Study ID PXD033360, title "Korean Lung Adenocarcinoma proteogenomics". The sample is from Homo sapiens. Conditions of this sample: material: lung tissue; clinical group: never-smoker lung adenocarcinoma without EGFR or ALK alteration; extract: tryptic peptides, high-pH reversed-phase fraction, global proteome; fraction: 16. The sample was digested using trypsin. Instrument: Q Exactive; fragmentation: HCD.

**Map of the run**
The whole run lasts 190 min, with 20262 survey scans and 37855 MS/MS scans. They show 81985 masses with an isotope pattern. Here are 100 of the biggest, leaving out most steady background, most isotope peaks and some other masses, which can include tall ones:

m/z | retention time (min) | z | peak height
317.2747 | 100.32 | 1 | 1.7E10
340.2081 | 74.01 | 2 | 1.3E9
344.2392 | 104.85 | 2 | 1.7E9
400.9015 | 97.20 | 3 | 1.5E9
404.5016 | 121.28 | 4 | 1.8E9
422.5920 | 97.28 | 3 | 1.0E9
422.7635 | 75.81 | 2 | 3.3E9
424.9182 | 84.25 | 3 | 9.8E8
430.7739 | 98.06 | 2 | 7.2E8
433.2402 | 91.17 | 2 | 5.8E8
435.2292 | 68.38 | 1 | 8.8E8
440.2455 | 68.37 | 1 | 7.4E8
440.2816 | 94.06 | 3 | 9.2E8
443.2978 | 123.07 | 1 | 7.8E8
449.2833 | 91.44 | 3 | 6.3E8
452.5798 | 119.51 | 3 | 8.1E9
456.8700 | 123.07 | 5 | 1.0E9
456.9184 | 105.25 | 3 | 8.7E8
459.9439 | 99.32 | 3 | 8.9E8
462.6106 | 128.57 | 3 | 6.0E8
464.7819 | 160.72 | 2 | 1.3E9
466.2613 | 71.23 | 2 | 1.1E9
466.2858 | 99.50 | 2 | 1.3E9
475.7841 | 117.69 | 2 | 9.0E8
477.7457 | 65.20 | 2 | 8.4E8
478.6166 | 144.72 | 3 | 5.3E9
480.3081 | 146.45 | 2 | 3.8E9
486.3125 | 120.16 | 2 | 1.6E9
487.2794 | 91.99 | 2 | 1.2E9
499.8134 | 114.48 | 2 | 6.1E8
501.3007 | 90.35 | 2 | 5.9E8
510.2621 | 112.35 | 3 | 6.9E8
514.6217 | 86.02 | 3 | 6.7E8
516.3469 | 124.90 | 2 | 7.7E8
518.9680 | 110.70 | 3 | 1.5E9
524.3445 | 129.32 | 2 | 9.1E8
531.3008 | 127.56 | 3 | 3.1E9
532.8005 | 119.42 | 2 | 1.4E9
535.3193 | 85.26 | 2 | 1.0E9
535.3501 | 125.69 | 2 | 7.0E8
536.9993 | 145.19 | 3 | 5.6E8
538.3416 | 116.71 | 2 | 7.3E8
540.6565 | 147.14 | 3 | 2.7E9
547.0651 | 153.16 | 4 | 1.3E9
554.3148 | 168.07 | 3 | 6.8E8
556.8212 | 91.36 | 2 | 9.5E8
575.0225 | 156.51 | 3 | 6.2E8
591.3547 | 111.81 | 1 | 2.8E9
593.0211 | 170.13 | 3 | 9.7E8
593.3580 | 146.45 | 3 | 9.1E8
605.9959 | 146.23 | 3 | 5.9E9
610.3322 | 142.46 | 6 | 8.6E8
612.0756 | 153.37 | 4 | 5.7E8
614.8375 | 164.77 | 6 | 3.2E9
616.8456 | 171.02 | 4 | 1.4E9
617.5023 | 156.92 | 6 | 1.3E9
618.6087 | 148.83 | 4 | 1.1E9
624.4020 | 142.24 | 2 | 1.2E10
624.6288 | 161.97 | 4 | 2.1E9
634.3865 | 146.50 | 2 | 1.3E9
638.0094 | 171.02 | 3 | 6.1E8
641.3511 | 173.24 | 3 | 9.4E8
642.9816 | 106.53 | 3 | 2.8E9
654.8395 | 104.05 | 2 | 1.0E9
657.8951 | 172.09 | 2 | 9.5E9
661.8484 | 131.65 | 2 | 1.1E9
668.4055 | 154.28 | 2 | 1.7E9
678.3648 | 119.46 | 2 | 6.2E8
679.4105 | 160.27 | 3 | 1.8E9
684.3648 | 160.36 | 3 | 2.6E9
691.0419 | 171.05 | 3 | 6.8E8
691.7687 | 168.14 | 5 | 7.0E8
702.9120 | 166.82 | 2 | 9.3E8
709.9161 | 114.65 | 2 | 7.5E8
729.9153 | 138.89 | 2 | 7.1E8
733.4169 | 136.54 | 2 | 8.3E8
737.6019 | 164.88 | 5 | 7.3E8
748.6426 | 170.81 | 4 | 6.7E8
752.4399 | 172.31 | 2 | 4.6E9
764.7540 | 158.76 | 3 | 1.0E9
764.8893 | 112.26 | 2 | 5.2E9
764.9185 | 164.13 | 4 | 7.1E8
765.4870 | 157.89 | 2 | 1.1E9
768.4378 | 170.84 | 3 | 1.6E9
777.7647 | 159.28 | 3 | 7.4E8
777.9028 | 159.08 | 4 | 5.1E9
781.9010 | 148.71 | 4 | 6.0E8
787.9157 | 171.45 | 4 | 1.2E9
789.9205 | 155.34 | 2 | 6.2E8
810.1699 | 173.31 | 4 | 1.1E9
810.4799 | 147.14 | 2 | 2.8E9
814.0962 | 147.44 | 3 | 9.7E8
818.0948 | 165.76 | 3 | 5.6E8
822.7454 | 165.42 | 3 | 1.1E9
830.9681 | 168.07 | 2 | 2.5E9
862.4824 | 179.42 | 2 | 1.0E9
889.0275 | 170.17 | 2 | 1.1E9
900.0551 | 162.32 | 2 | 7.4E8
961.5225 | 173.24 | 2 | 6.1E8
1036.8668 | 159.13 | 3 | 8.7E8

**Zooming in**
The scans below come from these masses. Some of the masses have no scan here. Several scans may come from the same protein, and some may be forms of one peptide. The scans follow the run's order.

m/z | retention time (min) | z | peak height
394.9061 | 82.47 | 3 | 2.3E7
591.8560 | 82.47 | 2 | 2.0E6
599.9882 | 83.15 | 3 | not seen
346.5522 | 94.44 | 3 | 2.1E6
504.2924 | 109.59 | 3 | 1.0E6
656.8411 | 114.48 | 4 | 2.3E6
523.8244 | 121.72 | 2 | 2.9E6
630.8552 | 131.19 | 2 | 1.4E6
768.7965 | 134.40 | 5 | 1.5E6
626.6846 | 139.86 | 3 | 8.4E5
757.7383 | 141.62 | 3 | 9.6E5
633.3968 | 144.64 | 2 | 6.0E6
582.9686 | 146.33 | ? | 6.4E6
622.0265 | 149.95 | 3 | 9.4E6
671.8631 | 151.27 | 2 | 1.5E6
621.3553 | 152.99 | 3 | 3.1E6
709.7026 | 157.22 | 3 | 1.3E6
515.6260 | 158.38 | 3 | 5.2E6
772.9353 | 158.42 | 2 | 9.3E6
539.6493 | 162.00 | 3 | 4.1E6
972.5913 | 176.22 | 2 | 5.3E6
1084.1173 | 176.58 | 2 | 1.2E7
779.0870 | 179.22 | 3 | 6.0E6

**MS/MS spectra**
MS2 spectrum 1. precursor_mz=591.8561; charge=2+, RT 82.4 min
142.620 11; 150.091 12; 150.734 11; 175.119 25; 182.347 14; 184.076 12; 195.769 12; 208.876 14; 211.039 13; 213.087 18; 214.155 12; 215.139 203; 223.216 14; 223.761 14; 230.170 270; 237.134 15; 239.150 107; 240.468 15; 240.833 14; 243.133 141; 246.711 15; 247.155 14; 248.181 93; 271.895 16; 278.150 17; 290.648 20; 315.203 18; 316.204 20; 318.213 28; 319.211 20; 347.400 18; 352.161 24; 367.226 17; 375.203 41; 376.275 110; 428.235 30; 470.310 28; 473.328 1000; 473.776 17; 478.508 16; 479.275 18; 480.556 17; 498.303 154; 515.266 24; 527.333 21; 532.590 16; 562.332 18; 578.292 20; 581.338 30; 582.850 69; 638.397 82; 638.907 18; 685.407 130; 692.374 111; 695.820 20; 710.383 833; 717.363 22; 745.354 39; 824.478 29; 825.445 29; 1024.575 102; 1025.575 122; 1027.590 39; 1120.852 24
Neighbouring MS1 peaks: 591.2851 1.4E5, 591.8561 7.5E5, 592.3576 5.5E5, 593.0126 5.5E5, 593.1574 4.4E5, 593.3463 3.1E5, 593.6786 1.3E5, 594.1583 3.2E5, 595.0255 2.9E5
Peak assignments: int(PD) = 213.09; a2+ = 215.14; intact tag = 230.17; b2+ = 243.13; y1+ = 376.28; a4+ = 470.31; y2+ = 473.33; b4+ = 498.30; y7++ = 527.33; precursor-H2O++ = 582.85; y4+ = 685.41; b6-H2O+ = 692.37; b6+ = 710.38; y5-NH3+ = 824.48
Hits:
#1 EIVRPDPK[TMT6plex]	fairly high, 95%

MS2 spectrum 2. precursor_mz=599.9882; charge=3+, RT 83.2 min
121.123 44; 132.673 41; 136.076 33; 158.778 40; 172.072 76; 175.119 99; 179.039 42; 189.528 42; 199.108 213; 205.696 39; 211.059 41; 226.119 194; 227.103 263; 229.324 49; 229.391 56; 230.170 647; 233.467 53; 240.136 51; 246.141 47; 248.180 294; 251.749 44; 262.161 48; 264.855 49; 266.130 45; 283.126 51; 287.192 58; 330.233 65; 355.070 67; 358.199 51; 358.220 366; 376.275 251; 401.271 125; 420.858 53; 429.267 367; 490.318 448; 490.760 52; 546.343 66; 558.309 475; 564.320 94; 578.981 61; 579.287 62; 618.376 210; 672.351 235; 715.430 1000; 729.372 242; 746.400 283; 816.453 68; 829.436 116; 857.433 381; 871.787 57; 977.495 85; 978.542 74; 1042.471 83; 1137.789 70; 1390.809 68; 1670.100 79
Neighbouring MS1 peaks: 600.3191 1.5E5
Peak assignments: int(NG) = 172.07; int(PE-CO) = 199.11; int(QP) = 226.12; int(PE) = 227.10; intact tag = 230.17; a1+ = 330.23; y4++ = 358.22; y1+ = 376.28; a2+ = 401.27; b2+ = 429.27; y2+ = 490.32; b3+ = 558.31; y3+ = 618.38; b4+ = 672.35; y4+ = 715.43; b5+ = 729.37; a6+ = 829.44; b6+ = 857.43
Hits:
#1 [TMT6plex]-QAENGQPEPQNK[TMT6plex]	high, 99%

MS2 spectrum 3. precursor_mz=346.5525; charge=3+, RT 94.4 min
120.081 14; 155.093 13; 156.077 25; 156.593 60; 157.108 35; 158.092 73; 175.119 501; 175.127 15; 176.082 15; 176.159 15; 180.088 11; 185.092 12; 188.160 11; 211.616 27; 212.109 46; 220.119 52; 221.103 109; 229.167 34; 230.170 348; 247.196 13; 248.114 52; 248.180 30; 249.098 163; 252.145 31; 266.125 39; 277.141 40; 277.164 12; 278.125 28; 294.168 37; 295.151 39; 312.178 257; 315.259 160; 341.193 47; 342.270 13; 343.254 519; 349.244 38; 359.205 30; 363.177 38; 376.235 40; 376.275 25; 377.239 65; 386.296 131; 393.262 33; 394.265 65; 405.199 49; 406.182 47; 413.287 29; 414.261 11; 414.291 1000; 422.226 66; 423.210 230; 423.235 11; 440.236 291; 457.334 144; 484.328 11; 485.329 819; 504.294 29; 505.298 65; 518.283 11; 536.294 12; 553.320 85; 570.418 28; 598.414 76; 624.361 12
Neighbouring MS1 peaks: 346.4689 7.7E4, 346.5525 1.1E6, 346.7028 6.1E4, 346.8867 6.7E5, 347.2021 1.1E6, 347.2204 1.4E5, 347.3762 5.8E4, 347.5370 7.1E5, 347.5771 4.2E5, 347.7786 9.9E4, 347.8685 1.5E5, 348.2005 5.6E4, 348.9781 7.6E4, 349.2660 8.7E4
Peak assignments: y2++ = 156.59; y1-H2O+ = 157.11; y1-NH3+ = 158.09; y1+ = 175.12; y3-NH3++ = 212.11; intact tag = 230.17; int(QH) = 266.13; y4++ = 277.16; y2-H2O+ = 294.17; y2-NH3+ = 295.15; y2+ = 312.18; a1+ = 315.26; b1+ = 343.25; a2+ = 386.30; b2+ = 414.29; y3-H2O+ = 422.23; y3-NH3+ = 423.21; y3+ = 440.24; a3+ = 457.33; b3+ = 485.33; y4-NH3+ = 536.29; y4+ = 553.32; a4+ = 570.42; b4+ = 598.41; y5+ = 624.36
Hits:
#1 [TMT6plex]-LAALQHR	high, 99%

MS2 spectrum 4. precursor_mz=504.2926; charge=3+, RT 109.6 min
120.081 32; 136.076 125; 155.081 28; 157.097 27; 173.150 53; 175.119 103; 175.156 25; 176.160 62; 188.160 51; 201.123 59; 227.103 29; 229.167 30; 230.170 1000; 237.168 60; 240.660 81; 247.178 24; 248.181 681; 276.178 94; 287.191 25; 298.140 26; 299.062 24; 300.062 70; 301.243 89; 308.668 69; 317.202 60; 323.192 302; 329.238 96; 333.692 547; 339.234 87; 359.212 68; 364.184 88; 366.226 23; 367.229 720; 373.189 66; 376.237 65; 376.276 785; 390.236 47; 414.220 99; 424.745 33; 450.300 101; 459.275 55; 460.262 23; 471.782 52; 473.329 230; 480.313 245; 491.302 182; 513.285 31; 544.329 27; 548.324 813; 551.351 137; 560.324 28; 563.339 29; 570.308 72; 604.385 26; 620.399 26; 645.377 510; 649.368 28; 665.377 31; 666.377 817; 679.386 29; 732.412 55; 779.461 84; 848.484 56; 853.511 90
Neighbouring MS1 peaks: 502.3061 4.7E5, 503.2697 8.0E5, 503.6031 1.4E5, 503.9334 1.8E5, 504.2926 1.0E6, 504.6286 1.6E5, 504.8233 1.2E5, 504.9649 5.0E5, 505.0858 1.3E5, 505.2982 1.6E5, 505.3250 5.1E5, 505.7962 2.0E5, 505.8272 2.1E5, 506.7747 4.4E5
Peak assignments: int(PG) = 155.08; int(LS) = 201.12; intact tag = 230.17; b2++ = 240.66; b3++ = 276.18; y4++ = 323.19; b4++ = 333.69; a1+ = 339.23; b1+ = 367.23; y1+ = 376.28; b5++ = 390.24; b6-H2O++ = 424.75; b2+ = 480.31; y2+ = 491.30; y3+ = 548.32; b3+ = 551.35; y4+ = 645.38; b4+ = 666.38; y5+ = 732.41; b5+ = 779.46; b6-H2O+ = 848.48
Hits:
#1 [TMT6plex]-HIADLSPGDK[TMT6plex]	high, 99%

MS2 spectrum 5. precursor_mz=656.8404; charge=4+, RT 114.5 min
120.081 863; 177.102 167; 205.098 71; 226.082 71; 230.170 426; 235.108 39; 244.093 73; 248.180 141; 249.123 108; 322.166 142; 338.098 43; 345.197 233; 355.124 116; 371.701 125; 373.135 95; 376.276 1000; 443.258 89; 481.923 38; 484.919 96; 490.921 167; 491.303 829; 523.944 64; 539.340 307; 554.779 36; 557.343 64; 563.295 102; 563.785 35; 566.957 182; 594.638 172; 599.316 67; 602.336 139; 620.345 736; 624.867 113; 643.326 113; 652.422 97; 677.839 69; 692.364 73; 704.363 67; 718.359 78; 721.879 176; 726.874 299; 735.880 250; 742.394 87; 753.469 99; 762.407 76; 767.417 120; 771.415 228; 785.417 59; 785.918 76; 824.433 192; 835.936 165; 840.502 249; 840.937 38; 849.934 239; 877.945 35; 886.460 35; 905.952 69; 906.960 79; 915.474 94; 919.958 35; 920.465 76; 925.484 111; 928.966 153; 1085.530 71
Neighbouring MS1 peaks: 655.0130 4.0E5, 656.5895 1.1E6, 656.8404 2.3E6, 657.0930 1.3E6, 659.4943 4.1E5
Peak assignments: immonium F = 120.08; int(GF-CO) = 177.10; int(GF) = 205.10; intact tag = 230.17; b1+ = 345.20; int(DEQ-H2O) = 355.12; int(DEQ) = 373.14; y1+ = 376.28; b5++ = 443.26; b11+++ = 490.92; y2+ = 491.30; b12+++ = 523.94; b7-NH3++ = 563.30; b13+++ = 566.96; y3-H2O+ = 602.34; y3+ = 620.35; b10++ = 692.36; b11-H2O++ = 726.87; b11++ = 735.88; y4+ = 767.42; b12++ = 785.42; b12++ isotope = 785.92; y5+ = 824.43; b13++ = 849.93; b15-H2O++ = 919.96; b15-H2O++ isotope = 920.47; y6+ = 925.48; b15++ = 928.97
Hits:
#1 [TMT6plex]-DLRRDEQPSGSVETGFEDK[TMT6plex] selected as M+1	high, 99%

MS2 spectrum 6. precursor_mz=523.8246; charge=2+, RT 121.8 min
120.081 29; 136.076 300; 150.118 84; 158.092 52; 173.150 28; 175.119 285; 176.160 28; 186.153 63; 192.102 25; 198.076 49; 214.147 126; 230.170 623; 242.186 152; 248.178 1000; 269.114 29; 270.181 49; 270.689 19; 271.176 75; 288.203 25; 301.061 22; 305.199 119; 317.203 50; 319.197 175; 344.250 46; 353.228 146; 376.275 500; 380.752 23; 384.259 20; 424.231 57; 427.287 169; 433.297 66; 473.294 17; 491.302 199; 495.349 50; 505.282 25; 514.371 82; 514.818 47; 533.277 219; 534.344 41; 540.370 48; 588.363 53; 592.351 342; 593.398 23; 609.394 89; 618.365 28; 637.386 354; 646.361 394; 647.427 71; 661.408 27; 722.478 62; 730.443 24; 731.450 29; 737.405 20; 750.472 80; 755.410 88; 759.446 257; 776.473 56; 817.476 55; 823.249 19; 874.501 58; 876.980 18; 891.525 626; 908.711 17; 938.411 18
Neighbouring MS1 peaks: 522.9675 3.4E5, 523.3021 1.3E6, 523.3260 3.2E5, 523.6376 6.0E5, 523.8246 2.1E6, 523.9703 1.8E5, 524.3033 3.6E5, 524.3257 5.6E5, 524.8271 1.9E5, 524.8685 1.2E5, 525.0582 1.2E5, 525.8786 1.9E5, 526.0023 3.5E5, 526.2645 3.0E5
Peak assignments: y1-NH3+ = 158.09; y1+ = 175.12; intact tag = 230.17; y2-NH3+ = 271.18; y2+ = 288.20; b1+ = 317.20; y3-NH3+ = 384.26; a3+ = 505.28; y4+ = 514.37; precursor-H2O++ = 514.82; b3+ = 533.28; a4+ = 618.37; b4+ = 646.36; y6+ = 730.44; a5+ = 731.45; b5+ = 759.45
Hits:
#1 [TMT6plex]-STDLILR	fairly high, 95%

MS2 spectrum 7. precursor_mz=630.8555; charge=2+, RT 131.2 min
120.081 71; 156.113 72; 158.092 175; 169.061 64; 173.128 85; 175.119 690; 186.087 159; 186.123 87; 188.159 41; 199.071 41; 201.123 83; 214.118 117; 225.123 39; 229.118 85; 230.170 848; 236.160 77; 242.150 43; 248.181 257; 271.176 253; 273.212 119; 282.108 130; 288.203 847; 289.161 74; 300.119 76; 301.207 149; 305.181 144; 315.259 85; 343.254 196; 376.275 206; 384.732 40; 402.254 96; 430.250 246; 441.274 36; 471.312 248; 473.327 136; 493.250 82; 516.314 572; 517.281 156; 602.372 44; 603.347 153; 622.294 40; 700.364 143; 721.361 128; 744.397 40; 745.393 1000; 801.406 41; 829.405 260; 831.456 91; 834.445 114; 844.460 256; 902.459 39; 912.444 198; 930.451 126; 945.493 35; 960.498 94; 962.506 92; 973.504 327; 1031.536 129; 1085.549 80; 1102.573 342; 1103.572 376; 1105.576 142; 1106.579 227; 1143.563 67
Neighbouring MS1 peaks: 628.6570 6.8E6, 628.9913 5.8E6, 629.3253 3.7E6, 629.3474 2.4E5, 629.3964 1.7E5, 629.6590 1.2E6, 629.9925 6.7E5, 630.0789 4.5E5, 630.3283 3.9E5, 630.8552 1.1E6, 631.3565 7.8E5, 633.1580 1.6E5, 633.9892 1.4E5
Peak assignments: y1-NH3+ = 158.09; int(SI-CO) = 173.13; y1+ = 175.12; int(SI) = 201.12; int(ID) = 229.12; intact tag = 230.17; y2-NH3+ = 271.18; a1+ = 273.21; y2+ = 288.20; b1+ = 301.21; a2+ = 402.25; b2+ = 430.25; y4+ = 516.31; b3+ = 517.28; b5+ = 745.39; y7+ = 831.46; b6+ = 844.46; y8+ = 960.50; b7+ = 973.50
Hits:
#1 [TMT6plex]-AESIDVELR	high, 99%

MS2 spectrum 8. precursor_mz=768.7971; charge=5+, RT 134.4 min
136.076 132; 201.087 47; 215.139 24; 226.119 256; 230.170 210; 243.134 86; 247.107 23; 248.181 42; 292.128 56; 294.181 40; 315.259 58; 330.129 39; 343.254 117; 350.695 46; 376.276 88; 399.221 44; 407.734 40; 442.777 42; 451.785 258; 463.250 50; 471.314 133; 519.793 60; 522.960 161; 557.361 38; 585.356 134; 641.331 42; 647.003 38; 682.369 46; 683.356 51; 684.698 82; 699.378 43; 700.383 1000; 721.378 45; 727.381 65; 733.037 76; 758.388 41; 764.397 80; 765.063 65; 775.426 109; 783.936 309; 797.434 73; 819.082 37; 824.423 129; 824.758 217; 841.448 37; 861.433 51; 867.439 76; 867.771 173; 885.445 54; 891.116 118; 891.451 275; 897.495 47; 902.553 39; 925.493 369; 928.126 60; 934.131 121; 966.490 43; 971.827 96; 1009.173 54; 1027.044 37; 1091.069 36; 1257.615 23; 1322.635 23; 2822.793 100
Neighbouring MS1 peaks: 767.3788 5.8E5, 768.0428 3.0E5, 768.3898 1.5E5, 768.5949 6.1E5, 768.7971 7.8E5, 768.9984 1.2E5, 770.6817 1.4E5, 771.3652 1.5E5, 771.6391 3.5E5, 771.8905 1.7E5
Peak assignments: immonium Y = 136.08; int(EA) = 201.09; int(LE-CO) = 215.14; int(PQ) = 226.12; intact tag = 230.17; int(LE) = 243.13; int(YQ) = 292.13; a1+ = 315.26; int(EAE) = 330.13; b1+ = 343.25; y1+ = 376.28; y5-H2O++ = 442.78; y5++ = 451.79; b2+ = 471.31; y10+++ = 522.96; a3+ = 557.36; b3+ = 585.36; y13+++ = 647.00; b4-H2O+ = 682.37; b4-NH3+ = 683.36; y14+++ = 684.70; b4+ = 700.38; y15+++ = 727.38; y10-NH3++ = 775.43; y10++ = 783.94; b5+ = 797.43; y17+++ = 824.42; y17+++ isotope = 824.76; y11++ = 841.45; y18+++ = 867.44; y18+++ isotope = 867.77; y19+++ = 891.12; y19+++ isotope = 891.45; a6+ = 897.50; b6+ = 925.49; y20+++ = 934.13; y21+++ = 971.83
Hits:
#1 [TMT6plex]-LQNDPQLEAEYQQLQEDHQRQDQLREK[TMT6plex] selected as M+2	fairly high, 90%
#2 [TMT6plex]-LQNDPQLEAEYQQLQ[Deamidated]EDHQRQDQLREK[TMT6plex] selected as M+1	very low, 5%
Deamidation and a 13C precursor both add about 1 Da.

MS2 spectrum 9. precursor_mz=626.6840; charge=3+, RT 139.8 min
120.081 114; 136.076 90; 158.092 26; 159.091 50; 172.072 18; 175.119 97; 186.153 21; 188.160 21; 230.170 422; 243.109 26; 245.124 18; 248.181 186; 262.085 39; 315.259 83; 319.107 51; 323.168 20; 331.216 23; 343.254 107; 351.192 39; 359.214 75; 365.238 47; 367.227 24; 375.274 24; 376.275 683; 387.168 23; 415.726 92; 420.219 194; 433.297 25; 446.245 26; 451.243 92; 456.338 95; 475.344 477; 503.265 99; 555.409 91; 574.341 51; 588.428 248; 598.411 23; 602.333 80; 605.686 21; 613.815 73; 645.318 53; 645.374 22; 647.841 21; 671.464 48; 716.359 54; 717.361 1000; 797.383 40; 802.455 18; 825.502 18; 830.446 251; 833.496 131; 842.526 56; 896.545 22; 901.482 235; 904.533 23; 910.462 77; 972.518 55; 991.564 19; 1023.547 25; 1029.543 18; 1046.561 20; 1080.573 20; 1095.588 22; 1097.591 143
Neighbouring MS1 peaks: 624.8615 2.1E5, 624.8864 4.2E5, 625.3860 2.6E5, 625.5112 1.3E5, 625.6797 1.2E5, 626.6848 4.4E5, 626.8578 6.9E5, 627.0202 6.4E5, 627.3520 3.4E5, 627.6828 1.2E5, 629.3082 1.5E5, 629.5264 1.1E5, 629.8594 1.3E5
Peak assignments: int(GN) = 172.07; intact tag = 230.17; int(AGN) = 243.11; int(NM[Oxidation]) = 262.09; int(GNM[Oxidation]) = 319.11; a1+ = 331.22; b1+ = 359.21; y1+ = 376.28; b2+ = 446.25; y2+ = 475.34; b3+ = 503.27; a4+ = 574.34; y3+ = 588.43; b4+ = 602.33; y4-CH4SO+ = 671.46; b5+ = 717.36; a6+ = 802.46; b6+ = 830.45; y6-CH4SO+ = 842.53; b7+ = 901.48; b8+ = 972.52; b9+ = 1029.54
Hits:
#1 [TMT6plex]-ESGVDIAAGNM[Oxidation]LVK[TMT6plex]	high, 99%

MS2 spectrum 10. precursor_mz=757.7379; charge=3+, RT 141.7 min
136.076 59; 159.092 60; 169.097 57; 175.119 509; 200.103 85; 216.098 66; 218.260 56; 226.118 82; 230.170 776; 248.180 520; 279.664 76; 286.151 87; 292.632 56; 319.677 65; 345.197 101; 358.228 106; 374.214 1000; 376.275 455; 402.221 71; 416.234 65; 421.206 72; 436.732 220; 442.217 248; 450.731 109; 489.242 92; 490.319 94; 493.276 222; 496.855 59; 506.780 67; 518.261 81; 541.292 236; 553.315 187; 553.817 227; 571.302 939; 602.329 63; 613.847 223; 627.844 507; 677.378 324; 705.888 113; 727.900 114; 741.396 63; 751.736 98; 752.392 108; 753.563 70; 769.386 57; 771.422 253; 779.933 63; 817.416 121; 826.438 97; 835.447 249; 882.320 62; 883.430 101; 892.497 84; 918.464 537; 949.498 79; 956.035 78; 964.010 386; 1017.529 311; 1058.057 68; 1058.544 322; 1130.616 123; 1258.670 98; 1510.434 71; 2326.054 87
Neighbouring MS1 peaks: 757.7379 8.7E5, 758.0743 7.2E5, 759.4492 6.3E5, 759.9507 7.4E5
Peak assignments: y1+ = 175.12; int(AQ) = 200.10; int(SQ) = 216.10; intact tag = 230.17; b3++ = 279.66; y2-NH3+ = 286.15; b4-NH3++ = 319.68; b1+ = 345.20; y3+ = 374.21; b2+ = 402.22; b6-NH3++ = 442.22; b6++ = 450.73; y4+ = 489.24; b3-NH3+ = 541.29; b8++ = 571.30; y5+ = 602.33; b9++ = 627.84; b10++ = 677.38; b11++ = 727.90; precursor-H2O+++ = 751.74; b5-NH3+ = 769.39; b12++ = 771.42; y7+ = 817.42; b13-H2O++ = 826.44; b13++ = 835.45; b6-NH3+ = 883.43; y8+ = 918.46; b15++ = 949.50; y17++ = 964.01; y9+ = 1017.53; y10+ = 1130.62; y11+ = 1258.67
Hits:
#1 [TMT6plex]-DGRPMNIQLVTSQIDAQR	high, 99%

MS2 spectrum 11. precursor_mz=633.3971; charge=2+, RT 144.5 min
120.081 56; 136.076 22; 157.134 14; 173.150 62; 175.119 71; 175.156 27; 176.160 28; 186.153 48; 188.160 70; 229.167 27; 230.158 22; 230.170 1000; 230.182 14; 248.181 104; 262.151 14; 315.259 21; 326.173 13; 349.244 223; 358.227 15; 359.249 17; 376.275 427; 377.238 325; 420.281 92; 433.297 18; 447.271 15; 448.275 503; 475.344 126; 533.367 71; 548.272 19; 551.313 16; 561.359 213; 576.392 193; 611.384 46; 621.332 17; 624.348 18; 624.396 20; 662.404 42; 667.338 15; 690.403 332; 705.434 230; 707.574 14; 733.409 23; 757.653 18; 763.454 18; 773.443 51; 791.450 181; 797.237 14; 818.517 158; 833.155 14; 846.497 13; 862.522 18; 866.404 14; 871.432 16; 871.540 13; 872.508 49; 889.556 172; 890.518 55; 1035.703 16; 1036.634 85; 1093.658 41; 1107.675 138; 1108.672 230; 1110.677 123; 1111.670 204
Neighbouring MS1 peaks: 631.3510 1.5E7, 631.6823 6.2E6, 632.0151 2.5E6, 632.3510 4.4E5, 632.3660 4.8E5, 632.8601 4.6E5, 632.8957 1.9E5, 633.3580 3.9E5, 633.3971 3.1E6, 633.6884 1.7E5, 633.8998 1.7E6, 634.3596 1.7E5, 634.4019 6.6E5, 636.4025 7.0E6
Peak assignments: immonium F = 120.08; intact tag = 230.17; a1+ = 349.24; y1-NH3+ = 359.25; y1+ = 376.28; b1+ = 377.24; a2+ = 420.28; b2+ = 448.28; y2+ = 475.34; a3+ = 533.37; b3+ = 561.36; y3+ = 576.39; precursor-H2O++ = 624.40; a4+ = 662.40; b4+ = 690.40; y4+ = 705.43; a5+ = 763.45; b5-H2O+ = 773.44; b5+ = 791.45; y5+ = 818.52; a6+ = 862.52; y6-H2O+ = 871.54; b6-H2O+ = 872.51; y6+ = 889.56; b6+ = 890.52
Hits:
#1 [TMT6plex]-FAIETVK[TMT6plex]	high, 99%

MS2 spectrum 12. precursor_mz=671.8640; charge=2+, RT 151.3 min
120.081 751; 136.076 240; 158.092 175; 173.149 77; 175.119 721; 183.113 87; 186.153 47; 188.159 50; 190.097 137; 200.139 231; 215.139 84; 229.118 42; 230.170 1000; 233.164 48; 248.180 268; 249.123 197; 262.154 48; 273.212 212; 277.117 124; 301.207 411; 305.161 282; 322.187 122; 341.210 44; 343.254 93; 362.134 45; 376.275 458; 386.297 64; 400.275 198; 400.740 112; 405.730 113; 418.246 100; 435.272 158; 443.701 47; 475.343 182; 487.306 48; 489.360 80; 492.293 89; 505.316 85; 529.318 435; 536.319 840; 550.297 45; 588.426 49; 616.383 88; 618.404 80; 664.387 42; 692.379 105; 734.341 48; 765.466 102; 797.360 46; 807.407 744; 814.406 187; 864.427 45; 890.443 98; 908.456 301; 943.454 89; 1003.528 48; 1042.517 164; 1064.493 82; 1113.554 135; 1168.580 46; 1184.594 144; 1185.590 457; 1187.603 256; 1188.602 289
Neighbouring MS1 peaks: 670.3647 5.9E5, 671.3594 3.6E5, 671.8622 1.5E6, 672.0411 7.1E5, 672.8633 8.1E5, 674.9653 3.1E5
Peak assignments: immonium F = 120.08; immonium Y = 136.08; y1-NH3+ = 158.09; y1+ = 175.12; int(TL) = 215.14; int(VE) = 229.12; intact tag = 230.17; a1+ = 273.21; b1+ = 301.21; y2-NH3+ = 305.16; y2+ = 322.19; b2+ = 400.28; y3-NH3+ = 418.25; y3+ = 435.27; b3+ = 529.32; y4+ = 536.32; a4+ = 664.39; b4+ = 692.38; b5+ = 807.41; y6+ = 814.41; b6-H2O+ = 890.44; b6+ = 908.46; y7+ = 943.45; b7-H2O+ = 1003.53; y8+ = 1042.52
Hits:
#1 [TMT6plex]-AVEYDTLFR	high, 99%

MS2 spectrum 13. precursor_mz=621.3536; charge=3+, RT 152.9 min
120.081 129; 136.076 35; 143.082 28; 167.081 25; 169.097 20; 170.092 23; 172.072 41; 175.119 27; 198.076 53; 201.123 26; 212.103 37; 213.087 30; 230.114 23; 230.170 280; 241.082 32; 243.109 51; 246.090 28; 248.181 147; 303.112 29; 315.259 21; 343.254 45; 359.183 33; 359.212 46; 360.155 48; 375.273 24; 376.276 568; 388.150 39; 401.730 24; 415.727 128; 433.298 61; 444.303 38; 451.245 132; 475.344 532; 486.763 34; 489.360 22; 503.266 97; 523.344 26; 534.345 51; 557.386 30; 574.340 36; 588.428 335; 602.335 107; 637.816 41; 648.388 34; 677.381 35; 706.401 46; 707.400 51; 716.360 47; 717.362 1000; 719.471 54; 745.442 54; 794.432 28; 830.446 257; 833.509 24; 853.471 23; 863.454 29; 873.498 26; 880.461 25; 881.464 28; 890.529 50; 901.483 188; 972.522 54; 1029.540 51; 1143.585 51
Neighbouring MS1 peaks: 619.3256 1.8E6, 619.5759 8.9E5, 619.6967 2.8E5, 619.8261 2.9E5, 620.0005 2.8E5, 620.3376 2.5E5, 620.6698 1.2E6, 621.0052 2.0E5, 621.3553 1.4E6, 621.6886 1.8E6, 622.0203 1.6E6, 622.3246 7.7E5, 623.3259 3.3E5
Relative to scan 9, the neutral mass is about 15.99 Da lighter. Recurring here: scan 9's b5+, b6+, b7+, b8+, b9+, y1+, y2+ and y3+.
Peak assignments: int(AA) = 143.08; int(GN) = 172.07; intact tag = 230.17; int(AGN) = 243.11; int(NM) = 246.09; int(GNM) = 303.11; b1+ = 359.21; y1+ = 376.28; y2+ = 475.34; b3+ = 503.27; a4+ = 574.34; y3+ = 588.43; b4+ = 602.34; b5+ = 717.36; y4+ = 719.47; b6+ = 830.45; y5+ = 833.51; y6-NH3+ = 873.50; y6+ = 890.53; b7+ = 901.48; b8+ = 972.52; b9+ = 1029.54; b10+ = 1143.59
Hits:
#1 [TMT6plex]-ESGVDIAAGNMLVK[TMT6plex]	high, 99%
Probable second peptide in the scan: [TMT6plex]-LTFDSSFSPNTGK[TMT6plex], charge 3, m/z 620.34; its peaks: y2+ = 433.30; b2+ = 444.30; y3+ = 534.35; y4+ = 648.39; b4+ = 706.40; y5+ = 745.44; b6+ = 880.46

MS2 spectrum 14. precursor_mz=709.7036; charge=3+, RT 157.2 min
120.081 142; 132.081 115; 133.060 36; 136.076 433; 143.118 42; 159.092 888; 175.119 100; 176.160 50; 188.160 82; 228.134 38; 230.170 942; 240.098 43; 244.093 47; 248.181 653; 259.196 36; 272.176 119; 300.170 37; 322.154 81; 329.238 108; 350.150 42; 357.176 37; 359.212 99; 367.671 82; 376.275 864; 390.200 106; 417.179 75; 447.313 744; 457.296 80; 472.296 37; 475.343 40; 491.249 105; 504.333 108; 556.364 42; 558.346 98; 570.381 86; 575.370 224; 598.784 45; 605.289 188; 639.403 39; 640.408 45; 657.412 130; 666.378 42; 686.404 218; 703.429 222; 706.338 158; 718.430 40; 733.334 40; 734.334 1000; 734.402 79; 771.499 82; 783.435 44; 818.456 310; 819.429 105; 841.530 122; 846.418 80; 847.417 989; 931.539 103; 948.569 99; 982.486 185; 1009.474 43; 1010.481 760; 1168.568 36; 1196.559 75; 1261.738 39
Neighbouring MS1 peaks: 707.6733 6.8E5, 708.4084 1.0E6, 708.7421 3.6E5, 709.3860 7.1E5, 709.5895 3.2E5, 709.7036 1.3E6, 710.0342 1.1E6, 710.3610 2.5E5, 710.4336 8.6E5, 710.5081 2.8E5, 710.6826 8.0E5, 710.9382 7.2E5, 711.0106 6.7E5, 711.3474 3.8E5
Peak assignments: immonium Y = 136.08; immonium W = 159.09; intact tag = 230.17; int(NE) = 244.09; int(WL-CO) = 272.18; int(WL) = 300.17; int(YW-CO) = 322.15; int(YW) = 350.15; int(NEL) = 357.18; y1+ = 376.28; b1+ = 390.20; y2+ = 447.31; b2+ = 491.25; y3-NH3+ = 558.35; y3+ = 575.37; b3+ = 605.29; y4-NH3+ = 686.40; y4+ = 703.43; a4+ = 706.34; b4+ = 734.33; y5+ = 818.46; b5+ = 847.42; y6+ = 931.54; a6+ = 982.49; b6+ = 1010.48; a7+ = 1168.57; b7+ = 1196.56
Hits:
#1 [TMT6plex]-C[Carbamidomethyl]TNELYWLDQQAK[TMT6plex]	high, 99%

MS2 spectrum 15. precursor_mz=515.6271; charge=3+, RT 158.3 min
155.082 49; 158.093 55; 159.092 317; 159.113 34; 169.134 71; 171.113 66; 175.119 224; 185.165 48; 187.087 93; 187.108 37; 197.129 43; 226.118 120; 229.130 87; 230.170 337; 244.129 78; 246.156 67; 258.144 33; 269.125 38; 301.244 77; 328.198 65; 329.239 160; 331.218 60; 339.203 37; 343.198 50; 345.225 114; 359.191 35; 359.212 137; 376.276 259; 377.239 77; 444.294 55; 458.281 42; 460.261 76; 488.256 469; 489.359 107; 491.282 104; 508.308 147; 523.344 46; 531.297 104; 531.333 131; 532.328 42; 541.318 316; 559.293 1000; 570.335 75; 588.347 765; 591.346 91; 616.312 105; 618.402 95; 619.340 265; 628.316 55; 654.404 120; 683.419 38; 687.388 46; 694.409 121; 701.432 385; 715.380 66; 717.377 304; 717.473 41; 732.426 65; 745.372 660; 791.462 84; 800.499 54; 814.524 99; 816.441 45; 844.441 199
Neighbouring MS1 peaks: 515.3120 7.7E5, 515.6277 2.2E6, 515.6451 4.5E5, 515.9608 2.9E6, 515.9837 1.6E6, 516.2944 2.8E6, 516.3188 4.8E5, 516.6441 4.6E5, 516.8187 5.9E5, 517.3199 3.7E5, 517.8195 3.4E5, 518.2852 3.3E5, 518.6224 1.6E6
Peak assignments: y1-NH3+ = 158.09; immonium W = 159.09; int(SV-CO) = 159.11; int(IG) = 171.11; y1+ = 175.12; int(SV) = 187.11; int(GSV-H2O) = 226.12; y2-NH3+ = 229.13; intact tag = 230.17; int(GSV) = 244.13; y2+ = 246.16; int(IGS) = 258.14; y3-NH3+ = 328.20; a1+ = 331.22; int(GSVV) = 343.20; y3+ = 345.23; b1+ = 359.21; y4+ = 444.29; a2+ = 460.26; b2+ = 488.26; a3+ = 531.30; b3+ = 559.29; y6-H2O+ = 570.34; y6+ = 588.35; y7-H2O+ = 683.42; y7+ = 701.43; a4+ = 717.38; b4+ = 745.37; y8+ = 800.50; a5+ = 816.44; b5+ = 844.44
Hits:
#1 [TMT6plex]-EEAWVIGSVVAR	high, 99%
Probable second peptide in the scan: [TMT6plex]-FNQLPVELK[TMT6plex], charge 3, m/z 515.99; its peaks: y1+ = 376.28; y2+ = 489.36; b2+ = 491.28; y3+ = 618.40; b3+ = 619.34; y4+ = 717.47; b4+ = 732.43; y5+ = 814.52

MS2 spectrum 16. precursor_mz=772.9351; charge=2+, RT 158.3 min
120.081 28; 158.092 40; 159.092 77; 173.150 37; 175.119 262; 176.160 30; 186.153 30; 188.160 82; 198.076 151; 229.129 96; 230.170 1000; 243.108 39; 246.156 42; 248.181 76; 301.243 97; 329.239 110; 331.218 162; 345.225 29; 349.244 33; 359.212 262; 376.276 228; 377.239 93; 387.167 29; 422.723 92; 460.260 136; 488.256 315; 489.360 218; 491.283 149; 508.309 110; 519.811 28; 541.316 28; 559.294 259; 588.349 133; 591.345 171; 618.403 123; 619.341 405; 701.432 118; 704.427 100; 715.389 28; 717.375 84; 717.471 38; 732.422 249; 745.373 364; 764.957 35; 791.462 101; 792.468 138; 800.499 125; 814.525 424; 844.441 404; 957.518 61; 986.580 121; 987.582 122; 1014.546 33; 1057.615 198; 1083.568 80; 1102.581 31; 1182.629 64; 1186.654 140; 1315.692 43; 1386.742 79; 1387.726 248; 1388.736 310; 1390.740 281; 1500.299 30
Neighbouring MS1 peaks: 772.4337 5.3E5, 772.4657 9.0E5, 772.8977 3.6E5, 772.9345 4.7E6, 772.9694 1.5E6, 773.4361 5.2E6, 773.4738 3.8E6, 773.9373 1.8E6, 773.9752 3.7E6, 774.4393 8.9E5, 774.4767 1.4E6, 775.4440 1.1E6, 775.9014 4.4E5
The same neutral mass as scan 15, in a different charge state and at about the same time. Recurring here: scan 15's b4+, b5+, y1+, y2+, y3+, y6+, y7+ and y8+.
Peak assignments: y1-NH3+ = 158.09; immonium W = 159.09; y1+ = 175.12; y2-NH3+ = 229.13; intact tag = 230.17; y2+ = 246.16; a1+ = 331.22; y3+ = 345.23; b1+ = 359.21; int(EAW) = 387.17; a2+ = 460.26; b2+ = 488.26; b3+ = 559.29; y6+ = 588.35; y7+ = 701.43; a4+ = 717.38; b4+ = 745.37; y8+ = 800.50; b5+ = 844.44; b6+ = 957.52; y9+ = 986.58; y9+ isotope = 987.58; b7+ = 1014.55; y10+ = 1057.62; b8-H2O+ = 1083.57; b9-H2O+ = 1182.63; y11+ = 1186.65
Hits:
#1 [TMT6plex]-EEAWVIGSVVAR	high, 99%
Probable second peptide in the scan: [TMT6plex]-FNQLPVELK[TMT6plex], charge 2, m/z 773.47; its peaks: y1+ = 376.28; y2+ = 489.36; b2+ = 491.28; y3+ = 618.40; b3+ = 619.34; y4+ = 717.47; b4+ = 732.42; y5+ = 814.53

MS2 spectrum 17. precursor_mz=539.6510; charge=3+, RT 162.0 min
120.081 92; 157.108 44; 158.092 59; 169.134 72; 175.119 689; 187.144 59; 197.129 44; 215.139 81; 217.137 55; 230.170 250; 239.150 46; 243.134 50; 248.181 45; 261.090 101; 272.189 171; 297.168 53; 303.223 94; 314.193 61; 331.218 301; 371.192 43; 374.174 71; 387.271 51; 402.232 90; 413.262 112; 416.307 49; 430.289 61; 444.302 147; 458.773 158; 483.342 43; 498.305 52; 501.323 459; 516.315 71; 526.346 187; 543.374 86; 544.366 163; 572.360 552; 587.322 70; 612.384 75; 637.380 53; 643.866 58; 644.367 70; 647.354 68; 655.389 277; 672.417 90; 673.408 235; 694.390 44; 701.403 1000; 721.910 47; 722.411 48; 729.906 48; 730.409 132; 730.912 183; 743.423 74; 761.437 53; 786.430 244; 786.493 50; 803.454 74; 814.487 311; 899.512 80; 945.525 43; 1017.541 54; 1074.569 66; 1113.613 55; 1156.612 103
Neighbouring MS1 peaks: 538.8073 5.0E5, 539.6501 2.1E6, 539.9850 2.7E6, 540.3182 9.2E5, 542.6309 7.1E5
Peak assignments: y1-H2O+ = 157.11; y1-NH3+ = 158.09; y1+ = 175.12; int(EL-CO) = 215.14; intact tag = 230.17; int(EL) = 243.13; int(ME) = 261.09; y4++ = 272.19; a1+ = 303.22; y2-NH3+ = 314.19; b1+ = 331.22; int(IGAE) = 371.19; int(ELM) = 374.17; y6++ = 402.23; y3-NH3+ = 413.26; a2+ = 416.31; y3+ = 430.29; b2+ = 444.30; y7++ = 458.77; int(ELVR) = 498.31; b3+ = 501.32; y4-NH3+ = 526.35; y4+ = 543.37; a4+ = 544.37; b4+ = 572.36; y10++ = 587.32; y11++ = 643.87; y11++ isotope = 644.37; y5-NH3+ = 655.39; y5+ = 672.42; a5+ = 673.41; b5+ = 701.40; b11++ = 721.91; b11++ isotope = 722.41; y6-NH3+ = 786.43; a6+ = 786.49; y6+ = 803.45; b6+ = 814.49; y7-NH3+ = 899.51; b7+ = 945.53; b8+ = 1074.57; y10-NH3+ = 1156.61
Hits:
#1 [TMT6plex]-TIGAELMELVRR	high, 99%

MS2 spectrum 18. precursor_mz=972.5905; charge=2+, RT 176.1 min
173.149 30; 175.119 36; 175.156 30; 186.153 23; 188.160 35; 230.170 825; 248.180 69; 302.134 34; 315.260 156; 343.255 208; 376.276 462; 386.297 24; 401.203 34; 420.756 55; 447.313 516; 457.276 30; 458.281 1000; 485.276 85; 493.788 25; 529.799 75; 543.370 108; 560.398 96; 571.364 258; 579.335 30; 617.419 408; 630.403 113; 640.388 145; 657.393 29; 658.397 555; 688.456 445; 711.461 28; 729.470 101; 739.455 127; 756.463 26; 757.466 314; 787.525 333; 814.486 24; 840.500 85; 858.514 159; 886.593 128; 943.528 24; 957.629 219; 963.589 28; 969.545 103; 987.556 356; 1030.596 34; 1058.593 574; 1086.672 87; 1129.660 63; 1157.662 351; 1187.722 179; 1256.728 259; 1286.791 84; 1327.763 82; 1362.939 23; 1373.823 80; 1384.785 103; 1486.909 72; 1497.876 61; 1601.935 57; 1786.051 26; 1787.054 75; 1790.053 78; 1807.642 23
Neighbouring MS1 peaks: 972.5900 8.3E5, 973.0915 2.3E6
Peak assignments: intact tag = 230.17; int(TEA) = 302.13; a1+ = 315.26; b1+ = 343.26; y1+ = 376.28; int(VTEA) = 401.20; y2+ = 447.31; b2+ = 458.28; a3+ = 543.37; y3+ = 560.40; b3+ = 571.36; y4+ = 617.42; a4+ = 630.40; b4-H2O+ = 640.39; b4+ = 658.40; y5+ = 688.46; a5+ = 729.47; b5-H2O+ = 739.46; b5+ = 757.47; y6+ = 787.53; b6-H2O+ = 840.50; b6+ = 858.51; y7+ = 886.59; y8+ = 957.63; precursor-H2O++ = 963.59; b7-H2O+ = 969.55; b7+ = 987.56; a8+ = 1030.60; b8+ = 1058.59; y9+ = 1086.67; a9+ = 1129.66; b9+ = 1157.66; y10+ = 1187.72; b10+ = 1256.73; y11+ = 1286.79; b11+ = 1327.76; y12+ = 1373.82; b12+ = 1384.79; y13+ = 1486.91; b13+ = 1497.88; y14+ = 1601.94
Hits:
#1 [TMT6plex]-LDLSVTEAVVAGIAK[TMT6plex]	high, 99%

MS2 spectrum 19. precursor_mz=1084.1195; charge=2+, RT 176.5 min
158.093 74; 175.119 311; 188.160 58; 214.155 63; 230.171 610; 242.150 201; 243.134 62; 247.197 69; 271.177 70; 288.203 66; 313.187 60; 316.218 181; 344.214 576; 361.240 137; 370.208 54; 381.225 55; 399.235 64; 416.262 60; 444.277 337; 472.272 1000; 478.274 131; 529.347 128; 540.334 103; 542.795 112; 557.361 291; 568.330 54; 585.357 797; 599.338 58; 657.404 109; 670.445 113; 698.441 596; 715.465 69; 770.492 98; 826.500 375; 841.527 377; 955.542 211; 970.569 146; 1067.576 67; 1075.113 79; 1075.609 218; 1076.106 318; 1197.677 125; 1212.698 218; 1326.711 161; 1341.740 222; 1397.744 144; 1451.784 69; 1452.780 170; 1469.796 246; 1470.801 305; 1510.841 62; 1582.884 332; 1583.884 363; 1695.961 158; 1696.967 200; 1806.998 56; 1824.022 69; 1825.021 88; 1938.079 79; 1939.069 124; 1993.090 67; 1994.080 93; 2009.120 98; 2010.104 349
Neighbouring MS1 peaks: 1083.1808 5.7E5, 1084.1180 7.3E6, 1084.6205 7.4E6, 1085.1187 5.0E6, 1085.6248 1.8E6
Peak assignments: y1-NH3+ = 158.09; y1+ = 175.12; int(QL-CO) = 214.16; intact tag = 230.17; int(QL) = 242.15; int(EL) = 243.13; y2-NH3+ = 271.18; y2+ = 288.20; int(ALQ) = 313.19; a1+ = 316.22; b1+ = 344.21; int(QLQ) = 370.21; y3-NH3+ = 399.24; y3+ = 416.26; a2+ = 444.28; b2+ = 472.27; y4+ = 529.35; a3+ = 557.36; b3-NH3+ = 568.33; b3+ = 585.36; y5+ = 657.40; a4+ = 670.45; b4+ = 698.44; y6+ = 770.49; b5+ = 826.50; y7+ = 841.53; b6+ = 955.54; y8+ = 970.57; precursor-H2O++ = 1075.11; precursor-NH3++ = 1075.61; precursor-NH3++ isotope = 1076.11; b8+ = 1197.68; y10+ = 1212.70; b9+ = 1326.71; y11+ = 1341.74; b10+ = 1397.74; y12-H2O+ = 1451.78; y12-NH3+ = 1452.78; y12+ = 1469.80; y12+ isotope = 1470.80; b11+ = 1510.84; y13+ = 1582.88; y13+ isotope = 1583.88; y14+ = 1695.96; y14+ isotope = 1696.97; y15-NH3+ = 1807.00; y15+ = 1824.02; y15+ isotope = 1825.02
Hits:
#1 [TMT6plex]-NQLLQEELEALQLQLR	high, 99%

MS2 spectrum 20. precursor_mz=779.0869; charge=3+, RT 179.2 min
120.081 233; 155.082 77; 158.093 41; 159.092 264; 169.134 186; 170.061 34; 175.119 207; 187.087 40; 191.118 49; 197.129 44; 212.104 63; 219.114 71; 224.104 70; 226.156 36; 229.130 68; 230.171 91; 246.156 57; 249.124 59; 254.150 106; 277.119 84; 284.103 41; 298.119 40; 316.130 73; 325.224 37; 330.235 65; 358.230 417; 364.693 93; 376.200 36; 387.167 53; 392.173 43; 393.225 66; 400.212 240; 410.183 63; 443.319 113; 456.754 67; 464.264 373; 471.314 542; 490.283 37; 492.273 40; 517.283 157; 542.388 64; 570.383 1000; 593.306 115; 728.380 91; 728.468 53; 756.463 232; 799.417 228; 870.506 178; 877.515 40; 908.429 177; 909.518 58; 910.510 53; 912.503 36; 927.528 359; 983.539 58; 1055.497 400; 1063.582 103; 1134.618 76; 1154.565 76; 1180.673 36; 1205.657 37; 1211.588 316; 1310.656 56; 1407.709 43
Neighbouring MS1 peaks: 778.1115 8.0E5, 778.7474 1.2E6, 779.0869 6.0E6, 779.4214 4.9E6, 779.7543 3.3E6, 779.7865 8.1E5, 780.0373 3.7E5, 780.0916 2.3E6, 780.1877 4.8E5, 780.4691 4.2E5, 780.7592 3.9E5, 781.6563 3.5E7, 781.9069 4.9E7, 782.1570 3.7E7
Peak assignments: immonium F = 120.08; y1-NH3+ = 158.09; y1+ = 175.12; intact tag = 230.17; b3+ = 517.28; b5+ = 728.38; b6+ = 799.42; y7+ = 877.52; b7+ = 912.50; b8+ = 983.54; y9+ = 1063.58; y10+ = 1134.62; y11+ = 1205.66
Hits:
#1 [TMT6plex]-SAEPNALAFAAGETFLVLER	high, 99%
Probable second peptide in the scan: [TMT6plex]-QIVWNGPVGVFEWEAFAR, charge 3, m/z 778.75; its peaks: y2+ = 246.16; y3+ = 393.23; y4+ = 464.26; b2+ = 471.31; b3+ = 570.38; y5+ = 593.31; b4+ = 756.46; b5+ = 870.51; y7+ = 908.43; b6+ = 927.53; y8+ = 1055.50; y9+ = 1154.57; b9+ = 1180.67; y10+ = 1211.59; y11+ = 1310.66; y12+ = 1407.71

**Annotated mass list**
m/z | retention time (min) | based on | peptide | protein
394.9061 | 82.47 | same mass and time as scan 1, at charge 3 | EIVRPDPK[TMT6plex] | PPL
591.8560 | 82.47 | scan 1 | EIVRPDPK[TMT6plex] | PPL
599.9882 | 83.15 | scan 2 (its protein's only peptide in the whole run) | [TMT6plex]-QAENGQPEPQNK[TMT6plex] | RC3H1 (rests on one peptide)
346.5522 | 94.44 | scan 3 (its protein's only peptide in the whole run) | [TMT6plex]-LAALQHR | SH3TC1 (rests on one peptide)
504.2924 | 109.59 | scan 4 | [TMT6plex]-HIADLSPGDK[TMT6plex] | NCKIPSD
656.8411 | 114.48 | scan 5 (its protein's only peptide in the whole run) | [TMT6plex]-DLRRDEQPSGSVETGFEDK[TMT6plex] selected as M+1 | MTPAP (rests on one peptide)
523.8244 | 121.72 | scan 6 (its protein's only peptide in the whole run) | [TMT6plex]-STDLILR | VN1R2 (rests on one peptide)
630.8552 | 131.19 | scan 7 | [TMT6plex]-AESIDVELR | PPL
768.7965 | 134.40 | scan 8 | [TMT6plex]-LQNDPQLEAEYQQLQEDHQRQDQLREK[TMT6plex] selected as M+2 | PPL
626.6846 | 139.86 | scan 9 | [TMT6plex]-ESGVDIAAGNM[Oxidation]LVK[TMT6plex] | GART
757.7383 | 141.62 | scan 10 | [TMT6plex]-DGRPMNIQLVTSQIDAQR | ALYREF
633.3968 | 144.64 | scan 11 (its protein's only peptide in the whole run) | [TMT6plex]-FAIETVK[TMT6plex] | MTPAP (rests on one peptide)
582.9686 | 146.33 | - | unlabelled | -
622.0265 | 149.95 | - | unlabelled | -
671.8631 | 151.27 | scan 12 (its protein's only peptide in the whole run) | [TMT6plex]-AVEYDTLFR | AP1G2 (rests on one peptide)
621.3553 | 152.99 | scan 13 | [TMT6plex]-ESGVDIAAGNMLVK[TMT6plex] | GART
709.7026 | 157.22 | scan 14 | [TMT6plex]-C[Carbamidomethyl]TNELYWLDQQAK[TMT6plex] | PPL
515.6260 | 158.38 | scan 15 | [TMT6plex]-EEAWVIGSVVAR | GART
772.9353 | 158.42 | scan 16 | [TMT6plex]-EEAWVIGSVVAR | GART
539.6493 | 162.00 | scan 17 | [TMT6plex]-TIGAELMELVRR | NCKIPSD
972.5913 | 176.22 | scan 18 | [TMT6plex]-LDLSVTEAVVAGIAK[TMT6plex] | GART
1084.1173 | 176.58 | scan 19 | [TMT6plex]-NQLLQEELEALQLQLR | PPL
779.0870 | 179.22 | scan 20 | [TMT6plex]-SAEPNALAFAAGETFLVLER | NCKIPSD

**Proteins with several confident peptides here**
- Scans 1, 7, 8, 14 and 19: 5 peptides of Periplakin (PPL, O60437). These scans cover residues 222-234, 964-979, 1060-1086, 1176-1183 and 1372-1380 of its 1756 residues.
- Scans 4, 17 and 20: 3 peptides of NCK-interacting protein with SH3 domain (NCKIPSD, Q9NZQ3). These scans cover residues 10-29, 311-322 and 646-655 of its 722 residues.
- Scans 5 and 11: 2 peptides of Poly(A) RNA polymerase, mitochondrial (MTPAP, Q9NVV4). These scans cover residues 39-57 and 549-555 of its 582 residues.
- Scans 9, 13, 15, 16 and 18: 3 peptides of Trifunctional purine biosynthetic protein adenosine-3 (GART, P22102). These scans cover residues 439-452, 543-557 and 758-769 of its 1010 residues.